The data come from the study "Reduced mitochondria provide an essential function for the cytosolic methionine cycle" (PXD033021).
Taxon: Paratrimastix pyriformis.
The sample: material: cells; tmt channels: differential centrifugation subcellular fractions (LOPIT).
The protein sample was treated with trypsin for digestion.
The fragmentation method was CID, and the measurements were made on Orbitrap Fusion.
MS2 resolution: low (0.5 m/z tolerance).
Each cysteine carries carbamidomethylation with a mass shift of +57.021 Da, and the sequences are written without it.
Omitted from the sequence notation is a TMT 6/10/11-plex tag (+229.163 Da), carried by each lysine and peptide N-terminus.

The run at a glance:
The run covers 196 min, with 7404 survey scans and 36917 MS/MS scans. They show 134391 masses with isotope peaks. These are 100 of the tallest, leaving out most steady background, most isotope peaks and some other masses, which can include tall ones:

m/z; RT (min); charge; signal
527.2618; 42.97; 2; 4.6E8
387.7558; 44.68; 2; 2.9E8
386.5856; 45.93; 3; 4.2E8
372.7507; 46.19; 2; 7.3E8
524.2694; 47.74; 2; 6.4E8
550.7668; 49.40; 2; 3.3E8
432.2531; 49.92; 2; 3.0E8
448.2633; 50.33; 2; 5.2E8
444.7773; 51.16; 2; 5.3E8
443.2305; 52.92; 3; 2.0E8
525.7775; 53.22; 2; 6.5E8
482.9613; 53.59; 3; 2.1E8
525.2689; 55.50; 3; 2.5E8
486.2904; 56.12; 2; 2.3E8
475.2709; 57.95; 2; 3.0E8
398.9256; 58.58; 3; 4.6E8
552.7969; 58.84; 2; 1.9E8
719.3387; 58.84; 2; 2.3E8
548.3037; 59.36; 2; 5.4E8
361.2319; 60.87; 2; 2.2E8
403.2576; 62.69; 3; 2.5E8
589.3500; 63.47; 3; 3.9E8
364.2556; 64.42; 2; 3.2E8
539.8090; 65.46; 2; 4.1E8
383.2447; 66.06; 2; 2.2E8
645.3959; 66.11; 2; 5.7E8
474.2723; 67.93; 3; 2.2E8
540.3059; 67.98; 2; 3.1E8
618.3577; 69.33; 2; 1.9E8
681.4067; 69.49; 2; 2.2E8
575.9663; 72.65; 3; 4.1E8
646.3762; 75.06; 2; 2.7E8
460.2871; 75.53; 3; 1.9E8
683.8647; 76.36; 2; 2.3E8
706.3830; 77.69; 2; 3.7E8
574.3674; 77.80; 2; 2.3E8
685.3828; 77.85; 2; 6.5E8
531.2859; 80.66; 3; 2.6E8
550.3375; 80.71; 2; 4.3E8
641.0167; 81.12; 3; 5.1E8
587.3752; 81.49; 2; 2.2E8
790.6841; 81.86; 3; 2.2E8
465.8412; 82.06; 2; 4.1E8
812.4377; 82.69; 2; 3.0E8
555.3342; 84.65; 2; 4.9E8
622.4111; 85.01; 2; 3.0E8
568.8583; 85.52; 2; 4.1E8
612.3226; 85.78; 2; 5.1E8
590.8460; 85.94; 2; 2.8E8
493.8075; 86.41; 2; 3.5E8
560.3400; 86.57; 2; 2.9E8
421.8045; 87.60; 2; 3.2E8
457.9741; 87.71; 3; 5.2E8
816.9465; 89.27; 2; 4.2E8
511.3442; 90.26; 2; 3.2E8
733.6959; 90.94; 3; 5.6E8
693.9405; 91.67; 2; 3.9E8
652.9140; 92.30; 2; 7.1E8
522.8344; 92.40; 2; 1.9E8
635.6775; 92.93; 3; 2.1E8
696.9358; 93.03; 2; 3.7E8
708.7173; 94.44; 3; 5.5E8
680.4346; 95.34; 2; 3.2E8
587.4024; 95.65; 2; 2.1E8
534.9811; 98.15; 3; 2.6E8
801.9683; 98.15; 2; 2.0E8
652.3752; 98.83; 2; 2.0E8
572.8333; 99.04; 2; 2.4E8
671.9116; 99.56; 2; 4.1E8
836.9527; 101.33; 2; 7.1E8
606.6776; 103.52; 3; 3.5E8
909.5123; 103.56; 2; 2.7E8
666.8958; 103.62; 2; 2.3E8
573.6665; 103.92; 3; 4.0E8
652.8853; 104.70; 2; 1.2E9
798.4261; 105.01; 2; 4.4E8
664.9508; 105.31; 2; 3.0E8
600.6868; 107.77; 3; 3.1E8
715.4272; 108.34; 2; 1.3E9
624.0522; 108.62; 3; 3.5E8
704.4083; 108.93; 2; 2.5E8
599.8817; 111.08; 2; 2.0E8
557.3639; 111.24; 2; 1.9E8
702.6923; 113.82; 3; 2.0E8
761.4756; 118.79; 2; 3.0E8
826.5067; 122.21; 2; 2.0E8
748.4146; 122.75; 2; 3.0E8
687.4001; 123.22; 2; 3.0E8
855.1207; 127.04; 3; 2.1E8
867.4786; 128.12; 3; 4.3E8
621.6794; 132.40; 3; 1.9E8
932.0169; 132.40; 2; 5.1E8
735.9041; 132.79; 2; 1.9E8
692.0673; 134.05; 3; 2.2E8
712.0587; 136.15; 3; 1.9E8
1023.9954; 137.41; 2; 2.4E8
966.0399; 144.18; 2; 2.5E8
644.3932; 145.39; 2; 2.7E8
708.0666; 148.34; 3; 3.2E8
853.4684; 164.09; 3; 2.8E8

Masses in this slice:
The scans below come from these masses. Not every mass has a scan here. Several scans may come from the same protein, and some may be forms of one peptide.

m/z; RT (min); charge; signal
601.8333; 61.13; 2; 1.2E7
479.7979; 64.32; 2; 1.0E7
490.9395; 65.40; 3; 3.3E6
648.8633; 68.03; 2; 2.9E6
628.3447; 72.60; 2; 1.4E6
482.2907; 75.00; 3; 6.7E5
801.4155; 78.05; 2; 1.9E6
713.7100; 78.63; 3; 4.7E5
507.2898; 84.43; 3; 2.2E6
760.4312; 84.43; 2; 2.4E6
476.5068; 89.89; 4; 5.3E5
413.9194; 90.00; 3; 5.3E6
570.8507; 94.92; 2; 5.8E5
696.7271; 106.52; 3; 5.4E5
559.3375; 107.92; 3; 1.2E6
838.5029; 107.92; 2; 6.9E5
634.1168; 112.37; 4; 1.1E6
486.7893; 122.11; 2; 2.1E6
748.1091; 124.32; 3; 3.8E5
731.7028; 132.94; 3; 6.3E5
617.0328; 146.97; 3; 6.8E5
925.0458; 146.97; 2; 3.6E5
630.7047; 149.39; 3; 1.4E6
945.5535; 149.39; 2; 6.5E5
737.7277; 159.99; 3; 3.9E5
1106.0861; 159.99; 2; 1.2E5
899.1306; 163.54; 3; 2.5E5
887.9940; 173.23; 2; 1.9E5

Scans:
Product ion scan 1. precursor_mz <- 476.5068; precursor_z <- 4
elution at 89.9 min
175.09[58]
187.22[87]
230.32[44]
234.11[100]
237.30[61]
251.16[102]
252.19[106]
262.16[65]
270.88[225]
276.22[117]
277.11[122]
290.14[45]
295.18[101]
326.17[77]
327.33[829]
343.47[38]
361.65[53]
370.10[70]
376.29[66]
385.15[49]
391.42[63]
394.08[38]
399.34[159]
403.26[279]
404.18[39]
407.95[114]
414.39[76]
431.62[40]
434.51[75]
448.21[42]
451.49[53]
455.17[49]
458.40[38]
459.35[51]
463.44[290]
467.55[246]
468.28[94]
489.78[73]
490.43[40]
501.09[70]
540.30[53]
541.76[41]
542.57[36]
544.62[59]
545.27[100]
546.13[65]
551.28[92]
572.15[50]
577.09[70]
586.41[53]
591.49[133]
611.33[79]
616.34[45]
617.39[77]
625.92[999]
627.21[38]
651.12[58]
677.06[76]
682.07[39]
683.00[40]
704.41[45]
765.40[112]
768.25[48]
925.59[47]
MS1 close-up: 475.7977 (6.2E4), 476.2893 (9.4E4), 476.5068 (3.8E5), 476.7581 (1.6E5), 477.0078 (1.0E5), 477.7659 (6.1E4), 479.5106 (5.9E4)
Candidate sequences:
* LAHMDQPIDLHIDR - 99%
Assignments: 175.09 y1+, 270.88 y4++, 276.22 b3++, 290.14 y2+, 327.33 y5++ or y8+++, 399.34 b5++, 403.26 y3+, 404.18 y3+ iso1, 407.95 y10+++, 414.39 b2+, 463.44 b6++, 489.78 y8++, 540.30 y4+, 545.27 y9-NH3++ or y9-H2O++, 551.28 b3+, 611.33 y10++, 625.92 b9++, 677.06 y11++, 925.59 b6+

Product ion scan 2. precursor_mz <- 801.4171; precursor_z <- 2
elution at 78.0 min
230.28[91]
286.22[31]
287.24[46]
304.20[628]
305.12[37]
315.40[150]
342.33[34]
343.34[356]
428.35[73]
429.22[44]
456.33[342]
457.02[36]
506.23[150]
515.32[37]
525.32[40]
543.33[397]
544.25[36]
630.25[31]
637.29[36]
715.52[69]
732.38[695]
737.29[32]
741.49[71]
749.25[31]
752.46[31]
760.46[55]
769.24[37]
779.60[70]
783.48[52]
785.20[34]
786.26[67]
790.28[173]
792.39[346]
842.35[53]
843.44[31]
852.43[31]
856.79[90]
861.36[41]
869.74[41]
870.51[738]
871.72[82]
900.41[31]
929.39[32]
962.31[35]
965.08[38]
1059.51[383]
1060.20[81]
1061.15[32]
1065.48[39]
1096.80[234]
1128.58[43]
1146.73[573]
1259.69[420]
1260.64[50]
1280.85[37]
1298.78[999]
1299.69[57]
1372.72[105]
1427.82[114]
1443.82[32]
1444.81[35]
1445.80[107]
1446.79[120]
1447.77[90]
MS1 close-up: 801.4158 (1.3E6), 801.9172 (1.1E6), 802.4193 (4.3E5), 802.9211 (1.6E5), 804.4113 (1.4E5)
Candidate sequences:
* LISPTEPESDER - 99%
Assignments: 286.22 y2-H2O+, 287.24 y2-NH3+, 304.20 y2+, 315.40 a1+, 343.34 b1+, 428.35 a2+, 456.33 b2+, 506.23 y4+, 515.32 a3+, 525.32 b3-H2O+, 543.33 b3+, 544.25 b3+ iso1, 732.38 y6+, 741.49 b5+, 792.39 precursor-H2O++, 852.43 b6-H2O+, 861.36 y7+, 870.51 b6+, 1059.51 y9+, 1096.80 b8+, 1128.58 y10-H2O+, 1146.73 y10+, 1259.69 y11+, 1260.64 y11+ iso1, 1280.85 b10-H2O+, 1298.78 b10+, 1299.69 b10+ iso1, 1427.82 b11+

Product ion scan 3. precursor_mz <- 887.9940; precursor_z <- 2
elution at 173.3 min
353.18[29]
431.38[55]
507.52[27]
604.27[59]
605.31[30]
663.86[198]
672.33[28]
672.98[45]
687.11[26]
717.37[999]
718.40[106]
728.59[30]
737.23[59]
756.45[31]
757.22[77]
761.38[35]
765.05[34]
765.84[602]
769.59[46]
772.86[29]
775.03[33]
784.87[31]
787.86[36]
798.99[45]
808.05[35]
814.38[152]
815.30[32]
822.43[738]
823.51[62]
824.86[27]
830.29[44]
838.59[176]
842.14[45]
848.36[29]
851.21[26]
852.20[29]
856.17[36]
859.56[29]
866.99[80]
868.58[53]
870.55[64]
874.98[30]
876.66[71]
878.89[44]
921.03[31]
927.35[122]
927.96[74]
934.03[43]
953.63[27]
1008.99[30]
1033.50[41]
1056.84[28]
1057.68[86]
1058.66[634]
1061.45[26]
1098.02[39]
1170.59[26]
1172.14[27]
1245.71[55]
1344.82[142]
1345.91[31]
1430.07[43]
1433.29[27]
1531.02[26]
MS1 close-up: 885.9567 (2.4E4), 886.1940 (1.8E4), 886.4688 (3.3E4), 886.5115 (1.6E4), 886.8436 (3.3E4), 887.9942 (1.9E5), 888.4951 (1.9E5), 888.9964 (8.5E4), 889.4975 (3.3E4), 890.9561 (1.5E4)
Candidate sequences:
* INFLPGGESTVEGLL - 99%
Assignments: 431.38 y4+, 604.27 b3+, 605.31 b3+ iso1, 717.37 b4+, 814.38 b5+, 815.30 b5+ iso1, 1057.68 b8+, 1058.66 y11+, 1245.71 b10+, 1344.82 b11+, 1345.91 b11+ iso1, 1531.02 b13+

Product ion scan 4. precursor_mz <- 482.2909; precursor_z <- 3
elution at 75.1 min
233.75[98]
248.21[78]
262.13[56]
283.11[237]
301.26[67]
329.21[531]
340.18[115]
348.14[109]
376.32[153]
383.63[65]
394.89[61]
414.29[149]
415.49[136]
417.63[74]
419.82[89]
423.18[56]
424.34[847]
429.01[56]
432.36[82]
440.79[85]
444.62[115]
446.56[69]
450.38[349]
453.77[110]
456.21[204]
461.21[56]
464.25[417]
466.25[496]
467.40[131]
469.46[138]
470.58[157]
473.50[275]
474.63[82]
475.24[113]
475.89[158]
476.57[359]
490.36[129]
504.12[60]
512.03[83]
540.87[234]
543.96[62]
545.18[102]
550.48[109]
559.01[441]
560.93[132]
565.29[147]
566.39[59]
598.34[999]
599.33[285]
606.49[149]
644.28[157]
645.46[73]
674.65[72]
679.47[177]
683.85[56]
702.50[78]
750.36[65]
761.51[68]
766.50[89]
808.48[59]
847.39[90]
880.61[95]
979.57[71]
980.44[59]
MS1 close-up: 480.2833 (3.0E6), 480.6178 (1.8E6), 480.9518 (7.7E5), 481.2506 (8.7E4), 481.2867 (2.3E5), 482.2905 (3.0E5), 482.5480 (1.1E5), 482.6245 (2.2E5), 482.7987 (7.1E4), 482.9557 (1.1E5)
Candidate sequences:
* ALALPANVHPGR - 99%
Assignments: 233.75 y4++, 283.11 y5++ or y8+++, 301.26 b1+, 329.21 y3+, 340.18 y6++, 414.29 b2+, 424.34 y8++, 440.79 b7++, 466.25 y4+, 467.40 y4+ iso1, 476.57 precursor-H2O+++, 490.36 b8++, 559.01 b9++, 565.29 y5+, 566.39 y5+ iso1, 598.34 b4+, 599.33 b4+ iso1, 679.47 y6+, 750.36 y7+, 766.50 b6+, 847.39 y8+, 880.61 b7+, 979.57 b8+

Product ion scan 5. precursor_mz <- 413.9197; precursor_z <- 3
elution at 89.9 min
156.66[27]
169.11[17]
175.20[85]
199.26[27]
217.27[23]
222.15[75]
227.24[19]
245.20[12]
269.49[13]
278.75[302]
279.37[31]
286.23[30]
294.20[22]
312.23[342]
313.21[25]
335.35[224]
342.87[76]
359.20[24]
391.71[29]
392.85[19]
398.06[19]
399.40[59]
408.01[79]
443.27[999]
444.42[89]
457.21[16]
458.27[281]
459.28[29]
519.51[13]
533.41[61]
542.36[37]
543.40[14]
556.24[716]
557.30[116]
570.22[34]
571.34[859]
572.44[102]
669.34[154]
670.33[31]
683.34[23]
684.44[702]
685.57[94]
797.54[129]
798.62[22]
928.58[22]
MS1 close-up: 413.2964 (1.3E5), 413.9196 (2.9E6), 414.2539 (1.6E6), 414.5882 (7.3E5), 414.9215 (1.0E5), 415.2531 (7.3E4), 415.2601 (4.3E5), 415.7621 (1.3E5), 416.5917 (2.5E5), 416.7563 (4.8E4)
Candidate sequences:
* EVLLLMHR - 99%
Assignments: 156.66 y2++, 175.20 y1+, 222.15 y3++, 278.75 y4++, 294.20 y2-H2O+, 312.23 y2+, 335.35 y5++, 342.87 b4++, 359.20 b1+, 391.71 y6++, 399.40 b5++, 408.01 precursor-H2O+++, 443.27 y3+, 444.42 y3+ iso1, 458.27 b2+, 459.28 b2+ iso1, 533.41 b7++, 556.24 y4+, 557.30 y4+ iso1, 571.34 b3+, 572.44 b3+ iso1, 669.34 y5+, 670.33 y5+ iso1, 684.44 b4+, 685.57 b4+ iso1, 797.54 b5+, 798.62 b5+ iso1, 928.58 b6+

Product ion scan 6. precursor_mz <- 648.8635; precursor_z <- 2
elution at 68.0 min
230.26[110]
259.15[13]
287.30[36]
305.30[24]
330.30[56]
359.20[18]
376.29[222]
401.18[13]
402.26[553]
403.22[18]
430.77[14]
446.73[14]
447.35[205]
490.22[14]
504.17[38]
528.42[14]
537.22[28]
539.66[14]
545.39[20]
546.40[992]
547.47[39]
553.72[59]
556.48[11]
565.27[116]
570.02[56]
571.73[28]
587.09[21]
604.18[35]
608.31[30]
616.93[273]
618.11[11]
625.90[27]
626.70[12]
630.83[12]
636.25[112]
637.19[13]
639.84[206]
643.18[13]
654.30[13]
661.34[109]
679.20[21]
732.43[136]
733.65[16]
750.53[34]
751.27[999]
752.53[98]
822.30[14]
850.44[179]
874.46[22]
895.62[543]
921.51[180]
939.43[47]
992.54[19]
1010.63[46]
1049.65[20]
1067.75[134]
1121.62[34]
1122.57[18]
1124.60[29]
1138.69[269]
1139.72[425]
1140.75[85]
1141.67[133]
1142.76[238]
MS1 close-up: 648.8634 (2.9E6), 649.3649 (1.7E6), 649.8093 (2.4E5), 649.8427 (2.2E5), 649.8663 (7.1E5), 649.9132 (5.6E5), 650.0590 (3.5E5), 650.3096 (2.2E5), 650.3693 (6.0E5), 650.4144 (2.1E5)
Candidate sequences:
* GDYADVAK - 99%
Assignments: 287.30 b1+, 376.29 y1+, 402.26 b2+, 403.22 b2+ iso1, 447.35 y2+, 537.22 a3+, 546.40 y3+, 547.47 y3+ iso1, 565.27 b3+, 608.31 a4+, 636.25 b4+, 637.19 b4+ iso1, 639.84 precursor-H2O++, 661.34 y4+, 732.43 y5+, 751.27 b5+, 850.44 b6+, 895.62 y6+, 921.51 b7+, 1010.63 y7+

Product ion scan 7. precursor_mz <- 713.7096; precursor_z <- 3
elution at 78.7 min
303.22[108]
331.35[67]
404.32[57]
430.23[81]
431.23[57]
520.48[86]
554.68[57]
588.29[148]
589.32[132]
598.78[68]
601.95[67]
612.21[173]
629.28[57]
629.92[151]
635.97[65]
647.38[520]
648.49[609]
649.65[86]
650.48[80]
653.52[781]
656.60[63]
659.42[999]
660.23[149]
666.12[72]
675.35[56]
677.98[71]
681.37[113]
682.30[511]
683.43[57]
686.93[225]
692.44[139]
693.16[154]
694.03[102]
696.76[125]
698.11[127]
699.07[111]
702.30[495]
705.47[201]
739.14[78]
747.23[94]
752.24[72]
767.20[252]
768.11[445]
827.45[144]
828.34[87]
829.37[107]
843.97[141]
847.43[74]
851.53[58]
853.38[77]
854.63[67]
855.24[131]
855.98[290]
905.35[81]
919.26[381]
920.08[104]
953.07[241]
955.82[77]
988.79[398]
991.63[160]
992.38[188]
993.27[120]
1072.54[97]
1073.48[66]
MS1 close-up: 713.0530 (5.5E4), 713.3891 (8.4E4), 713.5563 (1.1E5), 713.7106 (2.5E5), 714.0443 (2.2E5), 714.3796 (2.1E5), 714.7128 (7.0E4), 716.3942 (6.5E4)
Candidate sequences:
* AEWRPVVPGAAEGTGEQR - 25%
* anything else - 75%
Assignments: 303.22 y2+, 430.23 b2+, 588.29 a3+, 629.28 y6-H2O+, 635.97 y13++, 647.38 y6+, 675.35 y14-H2O++, 682.30 b11++, 747.23 b12++, 829.37 y8-H2O+, 847.43 y8+, 851.53 b5-H2O+, 919.26 b16++, 1072.54 y11+, 1073.48 y11+ iso1

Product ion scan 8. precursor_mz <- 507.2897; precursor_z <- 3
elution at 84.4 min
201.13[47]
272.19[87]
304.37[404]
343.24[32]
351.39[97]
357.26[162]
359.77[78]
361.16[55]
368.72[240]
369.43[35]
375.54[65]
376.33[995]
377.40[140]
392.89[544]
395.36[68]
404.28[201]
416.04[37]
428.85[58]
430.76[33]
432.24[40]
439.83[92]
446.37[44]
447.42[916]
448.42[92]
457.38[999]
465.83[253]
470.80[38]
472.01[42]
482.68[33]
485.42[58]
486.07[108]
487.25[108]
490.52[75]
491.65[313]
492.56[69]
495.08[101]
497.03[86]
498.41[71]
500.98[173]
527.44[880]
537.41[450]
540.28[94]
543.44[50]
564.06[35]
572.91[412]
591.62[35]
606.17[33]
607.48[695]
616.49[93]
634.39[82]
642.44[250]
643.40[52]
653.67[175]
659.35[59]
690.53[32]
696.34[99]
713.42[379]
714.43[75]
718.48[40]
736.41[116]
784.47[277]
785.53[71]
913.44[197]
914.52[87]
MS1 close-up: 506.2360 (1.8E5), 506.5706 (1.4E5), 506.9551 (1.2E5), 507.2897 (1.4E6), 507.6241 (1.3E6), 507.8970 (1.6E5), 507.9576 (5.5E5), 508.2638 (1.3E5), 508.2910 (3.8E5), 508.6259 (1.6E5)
Candidate sequences:
* LEAVAAECAK - 99%
Assignments: 272.19 b3++, 304.37 y3++, 343.24 b1+, 357.26 b5++, 368.72 y4++, 376.33 y1+, 377.40 y1+ iso1, 392.89 b6++, 404.28 y5++, 430.76 y6-H2O++, 439.83 y6++, 447.42 y2+, 448.42 y2+ iso1, 457.38 b7++, 537.41 b8++, 543.44 b3+, 572.91 b9++, 607.48 y3+, 642.44 b4+, 643.40 b4+ iso1, 713.42 b5+, 714.43 b5+ iso1, 718.48 y4-H2O+, 736.41 y4+, 784.47 b6+, 785.53 b6+ iso1, 913.44 b7+, 914.52 b7+ iso1

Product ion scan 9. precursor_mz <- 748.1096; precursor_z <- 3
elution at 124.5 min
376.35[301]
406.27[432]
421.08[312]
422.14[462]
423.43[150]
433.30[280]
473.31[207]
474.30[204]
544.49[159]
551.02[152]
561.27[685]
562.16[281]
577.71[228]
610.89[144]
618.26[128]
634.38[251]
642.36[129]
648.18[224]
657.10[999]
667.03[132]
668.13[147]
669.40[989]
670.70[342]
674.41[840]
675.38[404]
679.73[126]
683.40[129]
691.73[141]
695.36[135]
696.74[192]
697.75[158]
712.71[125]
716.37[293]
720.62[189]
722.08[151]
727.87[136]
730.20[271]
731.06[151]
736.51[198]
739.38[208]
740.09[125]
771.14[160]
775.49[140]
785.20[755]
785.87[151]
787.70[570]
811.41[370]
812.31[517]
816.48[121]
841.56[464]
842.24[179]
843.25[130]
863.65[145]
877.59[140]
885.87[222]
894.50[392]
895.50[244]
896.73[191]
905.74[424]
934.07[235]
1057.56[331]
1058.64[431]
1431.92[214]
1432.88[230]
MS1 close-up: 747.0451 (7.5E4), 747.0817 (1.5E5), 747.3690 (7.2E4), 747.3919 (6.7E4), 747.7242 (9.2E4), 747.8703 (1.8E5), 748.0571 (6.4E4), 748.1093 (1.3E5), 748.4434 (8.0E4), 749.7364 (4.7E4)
Candidate sequences:
* GWPVPQPVELVHIQGK - 99%
Assignments: 376.35 y1+, 406.27 y5++, 433.30 y2+, 473.31 b2+, 561.27 y3+, 562.16 y3+ iso1, 667.03 b10++, 669.40 b4+, 674.41 y4+, 675.38 y4+ iso1, 716.37 b11++, 739.38 y11++, 785.20 b12++, 787.70 y12++, 811.41 y5+, 841.56 b13++, 885.87 y14++, 894.50 b6+, 895.50 b6+ iso1, 905.74 b14++, 934.07 b15++, 1431.92 b11+, 1432.88 b11+ iso1

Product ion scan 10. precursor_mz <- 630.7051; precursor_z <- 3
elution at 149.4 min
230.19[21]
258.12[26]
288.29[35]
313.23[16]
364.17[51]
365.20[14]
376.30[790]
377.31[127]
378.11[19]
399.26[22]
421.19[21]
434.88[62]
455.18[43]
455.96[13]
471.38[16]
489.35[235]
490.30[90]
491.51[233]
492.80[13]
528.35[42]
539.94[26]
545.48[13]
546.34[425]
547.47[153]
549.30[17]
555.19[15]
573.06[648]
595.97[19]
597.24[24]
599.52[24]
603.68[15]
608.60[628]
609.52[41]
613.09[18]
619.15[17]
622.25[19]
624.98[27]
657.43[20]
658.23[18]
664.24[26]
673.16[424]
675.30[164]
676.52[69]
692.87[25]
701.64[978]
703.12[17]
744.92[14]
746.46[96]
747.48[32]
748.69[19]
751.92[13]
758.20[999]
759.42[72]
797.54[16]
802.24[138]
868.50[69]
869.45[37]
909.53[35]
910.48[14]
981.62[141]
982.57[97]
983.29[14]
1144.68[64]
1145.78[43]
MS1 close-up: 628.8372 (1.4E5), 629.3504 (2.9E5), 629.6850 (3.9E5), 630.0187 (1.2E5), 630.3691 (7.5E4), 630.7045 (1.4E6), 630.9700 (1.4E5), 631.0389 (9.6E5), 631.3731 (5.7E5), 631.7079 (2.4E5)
Candidate sequences:
* LPDLEALYAEGLK - 99%
Assignments: 376.30 y1+, 377.31 y1+ iso1, 434.88 b6++, 455.18 y6++, 489.35 y2+, 490.30 y2+ iso1, 491.51 b7++, 528.35 y3-H2O+, 546.34 y3+, 573.06 b8++, 599.52 b9-H2O++, 608.60 b9++, 673.16 b10++, 675.30 y4+, 701.64 b11++, 746.46 y5+, 747.48 y5+ iso1, 758.20 b12++, 868.50 b6+, 869.45 b6+ iso1, 909.53 y6+, 910.48 y6+ iso1, 981.62 b7+, 982.57 b7+ iso1, 1144.68 b8+, 1145.78 b8+ iso1

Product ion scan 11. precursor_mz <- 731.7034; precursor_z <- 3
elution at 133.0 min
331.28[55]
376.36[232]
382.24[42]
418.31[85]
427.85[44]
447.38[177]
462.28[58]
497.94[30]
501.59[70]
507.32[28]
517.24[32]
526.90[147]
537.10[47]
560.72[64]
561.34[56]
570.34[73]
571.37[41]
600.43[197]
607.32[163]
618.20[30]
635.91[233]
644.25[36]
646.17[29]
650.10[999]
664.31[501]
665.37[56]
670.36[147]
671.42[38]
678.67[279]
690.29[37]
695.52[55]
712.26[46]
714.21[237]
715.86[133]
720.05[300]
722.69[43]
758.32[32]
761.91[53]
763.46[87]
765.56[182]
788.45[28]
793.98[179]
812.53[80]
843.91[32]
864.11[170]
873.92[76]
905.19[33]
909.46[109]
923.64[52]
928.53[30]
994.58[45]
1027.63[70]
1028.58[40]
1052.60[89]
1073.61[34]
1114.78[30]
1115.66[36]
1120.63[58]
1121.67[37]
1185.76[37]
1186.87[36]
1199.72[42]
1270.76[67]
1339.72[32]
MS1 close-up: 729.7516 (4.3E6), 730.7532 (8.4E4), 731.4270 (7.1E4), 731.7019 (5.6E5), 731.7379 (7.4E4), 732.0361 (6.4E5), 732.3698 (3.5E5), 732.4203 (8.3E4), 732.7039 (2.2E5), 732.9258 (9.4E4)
Candidate sequences:
* SLMETNFFACVGCAK - 99%
Assignments: 376.36 y1+, 382.24 y5++, 447.38 y2+, 462.28 y6++, 497.94 y7++, 526.90 b7++, 561.34 b3+, 600.43 b8++, 607.32 y3+, 635.91 b9++, 664.31 y4+, 665.37 y4+ iso1, 715.86 b10++, 763.46 y5+, 765.56 b11++, 793.98 b12++, 909.46 b14++, 923.64 y6+, 994.58 y7+, 1052.60 b7+, 1199.72 b8+, 1270.76 b9+

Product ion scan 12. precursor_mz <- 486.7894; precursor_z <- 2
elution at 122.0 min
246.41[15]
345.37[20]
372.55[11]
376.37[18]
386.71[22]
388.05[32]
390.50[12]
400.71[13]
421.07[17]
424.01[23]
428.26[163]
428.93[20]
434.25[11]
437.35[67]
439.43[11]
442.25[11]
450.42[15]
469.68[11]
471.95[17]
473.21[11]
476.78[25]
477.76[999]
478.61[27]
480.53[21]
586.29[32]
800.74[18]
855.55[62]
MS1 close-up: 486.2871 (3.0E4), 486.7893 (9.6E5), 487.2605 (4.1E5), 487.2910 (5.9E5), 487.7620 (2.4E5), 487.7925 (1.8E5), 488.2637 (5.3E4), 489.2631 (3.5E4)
Candidate sequences: no confident match

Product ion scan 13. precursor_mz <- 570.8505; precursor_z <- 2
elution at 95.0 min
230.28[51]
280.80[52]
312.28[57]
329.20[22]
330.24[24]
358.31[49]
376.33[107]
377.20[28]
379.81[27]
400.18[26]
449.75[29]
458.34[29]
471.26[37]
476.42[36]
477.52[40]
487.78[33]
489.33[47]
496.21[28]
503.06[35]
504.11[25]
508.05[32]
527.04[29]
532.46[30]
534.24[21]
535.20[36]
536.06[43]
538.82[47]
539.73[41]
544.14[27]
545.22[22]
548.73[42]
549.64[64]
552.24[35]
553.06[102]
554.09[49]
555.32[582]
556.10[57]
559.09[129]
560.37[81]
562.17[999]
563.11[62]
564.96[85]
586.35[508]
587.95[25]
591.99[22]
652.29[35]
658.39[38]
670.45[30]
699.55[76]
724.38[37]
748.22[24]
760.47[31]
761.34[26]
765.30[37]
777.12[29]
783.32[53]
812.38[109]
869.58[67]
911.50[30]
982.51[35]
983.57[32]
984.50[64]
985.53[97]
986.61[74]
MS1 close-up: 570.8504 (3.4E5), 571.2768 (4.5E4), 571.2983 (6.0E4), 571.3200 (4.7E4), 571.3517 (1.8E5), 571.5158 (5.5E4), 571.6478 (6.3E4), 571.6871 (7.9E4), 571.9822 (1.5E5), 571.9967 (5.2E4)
Candidate sequences:
* QLDLLGPR - 99%
Assignments: 329.20 y3+, 330.24 a1+, 358.31 b1+, 471.26 b2+, 555.32 y5+, 562.17 precursor-H2O++, 586.35 b3+, 652.29 y6-H2O+, 670.45 y6+, 699.55 b4+, 812.38 b5+, 869.58 b6+

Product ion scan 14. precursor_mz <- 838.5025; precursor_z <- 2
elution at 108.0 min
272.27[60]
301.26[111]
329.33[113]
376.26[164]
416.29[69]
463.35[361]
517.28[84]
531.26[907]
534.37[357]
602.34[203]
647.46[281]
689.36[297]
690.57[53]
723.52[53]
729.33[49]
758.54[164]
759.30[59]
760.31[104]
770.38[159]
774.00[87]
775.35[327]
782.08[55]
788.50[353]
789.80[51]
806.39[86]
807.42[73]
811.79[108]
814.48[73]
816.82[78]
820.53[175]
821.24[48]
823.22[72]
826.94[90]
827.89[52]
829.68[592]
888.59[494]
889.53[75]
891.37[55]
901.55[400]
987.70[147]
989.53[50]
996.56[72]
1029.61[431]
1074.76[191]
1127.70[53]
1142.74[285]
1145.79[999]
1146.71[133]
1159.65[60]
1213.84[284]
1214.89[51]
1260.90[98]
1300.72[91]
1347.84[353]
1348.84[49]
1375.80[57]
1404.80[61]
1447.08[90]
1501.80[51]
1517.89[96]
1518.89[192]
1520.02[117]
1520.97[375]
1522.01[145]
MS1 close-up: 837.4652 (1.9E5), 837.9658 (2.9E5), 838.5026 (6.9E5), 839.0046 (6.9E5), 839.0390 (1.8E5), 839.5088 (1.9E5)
Candidate sequences:
* VSDASVIQLASK - 99%
Assignments: 301.26 a1+, 329.33 b1+, 376.26 y1+, 416.29 b2+, 463.35 y2+, 517.28 y3-NH3+, 531.26 b3+, 534.37 y3+, 602.34 b4+, 647.46 y4+, 689.36 b5+, 758.54 y5-NH3+, 770.38 b6-H2O+, 775.35 y5+, 788.50 b6+, 829.68 precursor-H2O++, 888.59 y6+, 889.53 y6+ iso1, 901.55 b7+, 987.70 y7+, 1029.61 b8+, 1074.76 y8+, 1127.70 y9-H2O+, 1142.74 b9+, 1145.79 y9+, 1146.71 y9+ iso1, 1213.84 b10+, 1214.89 b10+ iso1, 1260.90 y10+, 1300.72 b11+, 1347.84 y11+, 1348.84 y11+ iso1

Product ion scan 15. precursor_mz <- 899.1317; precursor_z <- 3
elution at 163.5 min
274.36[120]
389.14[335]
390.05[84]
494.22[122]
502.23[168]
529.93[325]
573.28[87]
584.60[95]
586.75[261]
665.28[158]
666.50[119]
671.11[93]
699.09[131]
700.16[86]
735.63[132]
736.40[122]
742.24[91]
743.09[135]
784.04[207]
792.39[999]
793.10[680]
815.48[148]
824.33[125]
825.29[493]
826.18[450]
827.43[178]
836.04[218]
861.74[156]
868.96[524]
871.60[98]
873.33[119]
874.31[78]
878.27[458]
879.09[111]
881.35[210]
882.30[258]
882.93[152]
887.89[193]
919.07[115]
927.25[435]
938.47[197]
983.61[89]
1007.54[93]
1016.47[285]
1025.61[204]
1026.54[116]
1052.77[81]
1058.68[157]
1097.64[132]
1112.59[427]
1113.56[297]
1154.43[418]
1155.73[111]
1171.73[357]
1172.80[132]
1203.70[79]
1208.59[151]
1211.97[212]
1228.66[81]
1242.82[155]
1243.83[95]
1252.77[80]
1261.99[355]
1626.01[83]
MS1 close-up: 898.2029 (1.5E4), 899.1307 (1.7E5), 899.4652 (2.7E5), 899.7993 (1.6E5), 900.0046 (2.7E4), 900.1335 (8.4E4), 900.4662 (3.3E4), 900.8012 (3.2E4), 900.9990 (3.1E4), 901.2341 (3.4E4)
Candidate sequences:
* VNDLAMNAIANNLSSLCYLDVR - 99%
Assignments: 274.36 y2+, 389.14 y3+, 390.05 y3+ iso1, 502.23 y4+, 529.93 b8++, 665.28 y5+, 792.39 b13++, 825.29 y6+, 836.04 b14++, 873.33 b6+, 874.31 b6+ iso1, 927.25 b16-H2O++, 938.47 y7+, 1016.47 b17++, 1025.61 y8+, 1026.54 y8+ iso1, 1058.68 b8+, 1097.64 b18++, 1112.59 y9+, 1113.56 y9+ iso1, 1154.43 b19++, 1171.73 b9+, 1172.80 b9+ iso1, 1208.59 y10-NH3+, 1211.97 b20++, 1242.82 b10+, 1243.83 b10+ iso1

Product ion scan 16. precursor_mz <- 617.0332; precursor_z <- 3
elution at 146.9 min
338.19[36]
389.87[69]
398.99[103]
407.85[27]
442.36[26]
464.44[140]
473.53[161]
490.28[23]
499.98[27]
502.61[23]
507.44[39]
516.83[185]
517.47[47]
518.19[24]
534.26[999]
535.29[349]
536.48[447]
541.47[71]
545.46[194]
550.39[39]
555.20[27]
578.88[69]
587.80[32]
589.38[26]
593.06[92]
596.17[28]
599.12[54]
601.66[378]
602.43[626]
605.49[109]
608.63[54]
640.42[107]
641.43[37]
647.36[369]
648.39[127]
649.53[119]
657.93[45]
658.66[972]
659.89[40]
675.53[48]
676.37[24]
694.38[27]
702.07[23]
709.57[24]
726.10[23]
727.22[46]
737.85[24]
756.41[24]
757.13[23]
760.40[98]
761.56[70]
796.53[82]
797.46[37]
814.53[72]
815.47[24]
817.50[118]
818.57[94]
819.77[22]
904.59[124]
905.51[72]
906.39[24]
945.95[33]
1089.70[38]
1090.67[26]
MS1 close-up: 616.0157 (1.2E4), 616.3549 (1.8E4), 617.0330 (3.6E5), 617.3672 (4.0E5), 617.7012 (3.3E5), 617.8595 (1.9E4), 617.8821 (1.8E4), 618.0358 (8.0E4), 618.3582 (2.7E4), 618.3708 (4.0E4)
Candidate sequences:
* IVVVSSMSGLLPVYR - 99%
Assignments: 338.19 y2+, 442.36 b2+, 464.44 b7-H2O++, 473.53 b7++, 516.83 b8++, 534.26 y4+, 535.29 y4+ iso1, 536.48 b9-H2O++, 541.47 b3+, 545.46 b9++, 593.06 b10-H2O++, 601.66 b10++, 605.49 y11++, 640.42 b4+, 641.43 b4+ iso1, 647.36 y5+, 648.39 y5+ iso1, 658.66 b11++, 709.57 b5-H2O+, 756.41 b13++, 760.40 y6+, 796.53 b6-H2O+, 797.46 b6-H2O+ iso1, 814.53 b6+, 815.47 b6+ iso1, 817.50 y7+, 904.59 y8+, 905.51 y8+ iso1, 1089.70 b9+, 1090.67 b9+ iso1

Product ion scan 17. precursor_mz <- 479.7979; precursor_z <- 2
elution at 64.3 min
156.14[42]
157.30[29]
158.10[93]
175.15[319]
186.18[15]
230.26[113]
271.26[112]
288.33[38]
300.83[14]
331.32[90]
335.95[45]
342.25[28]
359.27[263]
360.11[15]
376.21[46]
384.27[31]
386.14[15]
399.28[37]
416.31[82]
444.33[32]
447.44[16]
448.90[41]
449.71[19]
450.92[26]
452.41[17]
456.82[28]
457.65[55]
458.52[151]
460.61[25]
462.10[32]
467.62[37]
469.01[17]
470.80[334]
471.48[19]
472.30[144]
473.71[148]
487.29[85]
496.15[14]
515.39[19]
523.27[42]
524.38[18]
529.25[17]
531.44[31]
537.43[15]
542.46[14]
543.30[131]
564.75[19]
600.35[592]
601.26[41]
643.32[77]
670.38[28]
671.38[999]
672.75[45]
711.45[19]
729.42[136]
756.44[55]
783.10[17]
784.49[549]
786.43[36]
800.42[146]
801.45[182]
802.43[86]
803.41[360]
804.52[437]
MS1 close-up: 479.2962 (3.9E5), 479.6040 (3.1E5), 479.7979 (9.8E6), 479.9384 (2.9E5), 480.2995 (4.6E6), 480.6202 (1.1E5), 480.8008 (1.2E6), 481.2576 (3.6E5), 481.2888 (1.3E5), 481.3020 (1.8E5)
Candidate sequences:
* ELAGALR - 75%
* EIAGALR - 10%
* anything else - 15%
Leucine and isoleucine cannot be told apart here.
Assignments (best match): 158.10 y1-NH3+, 175.15 y1+, 271.26 y2-NH3+, 288.33 y2+, 331.32 a1+, 342.25 y3-NH3+, 359.27 y3+ or b1+, 399.28 y4-NH3+, 416.31 y4+, 444.33 a2+, 470.80 precursor-H2O++, 472.30 b2+, 487.29 y5+, 543.30 b3+, 600.35 y6+, 601.26 y6+ iso1, 671.38 b5+, 784.49 b6+

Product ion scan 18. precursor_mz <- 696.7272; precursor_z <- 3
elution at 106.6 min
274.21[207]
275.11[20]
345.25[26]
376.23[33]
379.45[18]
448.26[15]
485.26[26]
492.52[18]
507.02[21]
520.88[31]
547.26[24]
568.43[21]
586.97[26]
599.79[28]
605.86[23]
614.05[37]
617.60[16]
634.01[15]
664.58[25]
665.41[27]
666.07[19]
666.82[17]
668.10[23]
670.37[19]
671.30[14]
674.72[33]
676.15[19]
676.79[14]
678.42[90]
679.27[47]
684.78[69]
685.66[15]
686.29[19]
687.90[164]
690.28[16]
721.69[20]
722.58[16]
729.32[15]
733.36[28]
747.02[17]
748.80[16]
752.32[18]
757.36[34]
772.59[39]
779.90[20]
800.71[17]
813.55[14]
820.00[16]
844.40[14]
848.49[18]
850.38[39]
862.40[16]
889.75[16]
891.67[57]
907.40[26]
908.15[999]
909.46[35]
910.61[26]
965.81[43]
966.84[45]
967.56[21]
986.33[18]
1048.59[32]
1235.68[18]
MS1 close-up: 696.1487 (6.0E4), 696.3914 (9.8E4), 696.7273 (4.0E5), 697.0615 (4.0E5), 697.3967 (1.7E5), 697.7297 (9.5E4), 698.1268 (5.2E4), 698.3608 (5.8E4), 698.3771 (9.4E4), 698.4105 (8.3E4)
Candidate sequences:
* GKLPWWESTGVDVR - 99%
Assignments: 274.21 y2+, 520.88 b5++, 614.05 b6++, 678.42 b7++, 733.36 y7+, 757.36 b3+, 772.59 b9++, 908.15 b12++, 1048.59 y9+

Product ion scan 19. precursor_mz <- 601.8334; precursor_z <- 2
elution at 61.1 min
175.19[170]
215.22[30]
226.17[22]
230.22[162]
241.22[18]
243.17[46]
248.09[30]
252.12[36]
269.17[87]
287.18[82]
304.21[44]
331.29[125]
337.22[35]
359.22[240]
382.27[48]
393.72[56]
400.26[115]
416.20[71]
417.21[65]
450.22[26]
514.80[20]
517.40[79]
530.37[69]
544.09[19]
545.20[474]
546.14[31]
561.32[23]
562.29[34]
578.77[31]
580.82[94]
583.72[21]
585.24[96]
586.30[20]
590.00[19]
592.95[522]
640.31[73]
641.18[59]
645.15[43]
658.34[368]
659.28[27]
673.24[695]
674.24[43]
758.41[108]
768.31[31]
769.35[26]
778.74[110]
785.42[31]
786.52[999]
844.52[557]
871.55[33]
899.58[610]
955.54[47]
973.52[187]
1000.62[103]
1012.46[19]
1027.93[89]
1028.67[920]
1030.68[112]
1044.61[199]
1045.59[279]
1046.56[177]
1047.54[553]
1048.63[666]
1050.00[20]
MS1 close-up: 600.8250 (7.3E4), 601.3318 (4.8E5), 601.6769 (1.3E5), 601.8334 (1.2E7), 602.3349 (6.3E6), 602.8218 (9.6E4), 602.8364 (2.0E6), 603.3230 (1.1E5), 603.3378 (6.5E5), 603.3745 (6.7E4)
Candidate sequences:
* EGEQILER - 99%
Assignments: 175.19 y1+, 287.18 y2-NH3+, 304.21 y2+, 331.29 a1+, 359.22 b1+, 400.26 y3-NH3+, 416.20 b2+, 517.40 a3+, 530.37 y4+, 545.20 b3+, 546.14 b3+ iso1, 592.95 precursor-H2O++, 640.31 y5-H2O+, 658.34 y5+, 659.28 y5+ iso1, 673.24 b4+, 674.24 b4+ iso1, 758.41 a5+, 786.52 b5+, 844.52 y7+, 871.55 a6+, 899.58 b6+, 1000.62 a7+, 1028.67 b7+

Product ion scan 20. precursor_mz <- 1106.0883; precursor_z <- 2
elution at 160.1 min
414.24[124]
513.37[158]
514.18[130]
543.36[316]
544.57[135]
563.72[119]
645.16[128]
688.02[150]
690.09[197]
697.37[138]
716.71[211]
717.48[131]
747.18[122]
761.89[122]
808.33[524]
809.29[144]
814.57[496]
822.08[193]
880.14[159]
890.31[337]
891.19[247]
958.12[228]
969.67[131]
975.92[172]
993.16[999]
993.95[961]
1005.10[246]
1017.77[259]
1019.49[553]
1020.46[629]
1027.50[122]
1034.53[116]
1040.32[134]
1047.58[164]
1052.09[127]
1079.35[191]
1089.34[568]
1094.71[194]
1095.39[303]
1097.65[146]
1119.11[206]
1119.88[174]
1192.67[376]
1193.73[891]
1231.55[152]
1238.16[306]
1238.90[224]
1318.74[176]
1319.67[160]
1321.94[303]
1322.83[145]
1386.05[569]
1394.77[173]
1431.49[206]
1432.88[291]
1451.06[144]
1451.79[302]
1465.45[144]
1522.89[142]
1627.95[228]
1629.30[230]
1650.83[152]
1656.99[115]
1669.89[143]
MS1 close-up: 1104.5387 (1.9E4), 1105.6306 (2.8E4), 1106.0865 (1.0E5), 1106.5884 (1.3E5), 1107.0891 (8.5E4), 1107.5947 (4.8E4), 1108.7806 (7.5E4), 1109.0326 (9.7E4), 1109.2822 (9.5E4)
Candidate sequences:
* ALEFAEEPNYAALAGLFR - 99%
Assignments: 414.24 b2+, 543.36 b3+, 890.31 b6+, 891.19 b6+ iso1, 1019.49 b7+, 1095.39 y10+, 1192.67 y11+, 1321.94 y12+, 1322.83 y12+ iso1, 1650.83 y15-H2O+

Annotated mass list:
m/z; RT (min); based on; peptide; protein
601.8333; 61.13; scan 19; EGEQILER; Ribosome assembly protein Noc2 (A0ABQ8UNC4)
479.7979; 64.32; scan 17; ELAGALR (I or L uncertain); Ribosome assembly protein Noc2 (A0ABQ8UNC4)
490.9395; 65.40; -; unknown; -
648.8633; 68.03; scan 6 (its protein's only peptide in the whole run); GDYADVAK; Spore coat protein H (A0ABQ8UHU1) (rests on one peptide)
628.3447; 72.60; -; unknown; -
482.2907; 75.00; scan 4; ALALPANVHPGR; mRNA (guanine-N(7))-methyltransferase (A0ABQ8US10)
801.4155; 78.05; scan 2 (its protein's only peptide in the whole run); LISPTEPESDER; Uncharacterized protein (A0ABQ8UPI9) (rests on one peptide)
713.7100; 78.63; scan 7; AEWRPVVPGAAEGTGEQR (only a guess); GTP-eEF1A C-terminal domain-containing protein (A0ABQ8UFR9), if the peptide is right
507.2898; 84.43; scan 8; LEAVAAECAK; Short chain dehydrogenase (A0ABQ8UXV2)
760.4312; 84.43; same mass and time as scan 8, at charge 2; LEAVAAECAK; Short chain dehydrogenase (A0ABQ8UXV2)
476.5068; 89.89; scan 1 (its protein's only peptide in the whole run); LAHMDQPIDLHIDR; Transmembrane protein (A0ABQ8UT44) (rests on one peptide)
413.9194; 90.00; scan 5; EVLLLMHR; Ribosome assembly protein Noc2 (A0ABQ8UNC4)
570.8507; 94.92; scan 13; QLDLLGPR; mRNA (guanine-N(7))-methyltransferase (A0ABQ8US10)
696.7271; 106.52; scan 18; GKLPWWESTGVDVR; Serine/threonine kinase (A0ABQ8URS1)
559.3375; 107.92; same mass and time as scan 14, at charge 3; VSDASVIQLASK; Leucine Rich Repeat family protein (A0ABQ8UD39)
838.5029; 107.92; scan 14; VSDASVIQLASK; Leucine Rich Repeat family protein (A0ABQ8UD39)
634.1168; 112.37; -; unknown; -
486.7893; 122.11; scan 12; unknown; -
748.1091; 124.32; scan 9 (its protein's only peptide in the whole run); GWPVPQPVELVHIQGK; arginyltransferase (A0ABQ8URZ1) (rests on one peptide)
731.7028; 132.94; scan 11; SLMETNFFACVGCAK; Short chain dehydrogenase (A0ABQ8UXV2)
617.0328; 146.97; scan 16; IVVVSSMSGLLPVYR; Short chain dehydrogenase (A0ABQ8UXV2)
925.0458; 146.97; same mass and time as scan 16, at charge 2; IVVVSSMSGLLPVYR; Short chain dehydrogenase (A0ABQ8UXV2)
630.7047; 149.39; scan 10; LPDLEALYAEGLK; Leucine Rich Repeat family protein (A0ABQ8UD39)
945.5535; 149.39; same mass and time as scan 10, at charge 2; LPDLEALYAEGLK; Leucine Rich Repeat family protein (A0ABQ8UD39)
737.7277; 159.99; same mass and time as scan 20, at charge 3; ALEFAEEPNYAALAGLFR; Serine/threonine kinase (A0ABQ8URS1)
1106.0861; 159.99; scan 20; ALEFAEEPNYAALAGLFR; Serine/threonine kinase (A0ABQ8URS1)
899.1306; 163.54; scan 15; VNDLAMNAIANNLSSLCYLDVR; Leucine Rich Repeat family protein (A0ABQ8UD39)
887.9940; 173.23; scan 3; INFLPGGESTVEGLL; GTP-eEF1A C-terminal domain-containing protein (A0ABQ8UFR9)

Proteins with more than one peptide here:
- Scans 4 and 13: 2 peptides of mRNA (guanine-N(7))-methyltransferase (PAPYR_2366, A0ABQ8US10). These scans cover residues 394-405 and 634-641 of its 929 residues.
- Scans 5, 17 and 19: 3 peptides of Ribosome assembly protein Noc2 (PAPYR_4195, A0ABQ8UNC4). These scans cover residues 260-267, 325-331 and 664-671 of its 1037 residues.
- Scans 8, 11 and 16: 3 peptides of Short chain dehydrogenase (PAPYR_1400, A0ABQ8UXV2). These scans cover residues 71-80, 142-156 and 170-184 of its 308 residues.
- Scans 10, 14 and 15: 3 peptides of Leucine Rich Repeat family protein (PAPYR_9431, A0ABQ8UD39). These scans cover residues 378-390, 443-464 and 471-482 of its 545 residues.
- Scans 18 and 20: 2 peptides of Serine/threonine kinase (PAPYR_2614, A0ABQ8URS1). These scans cover residues 191-204 and 239-256 of its 767 residues.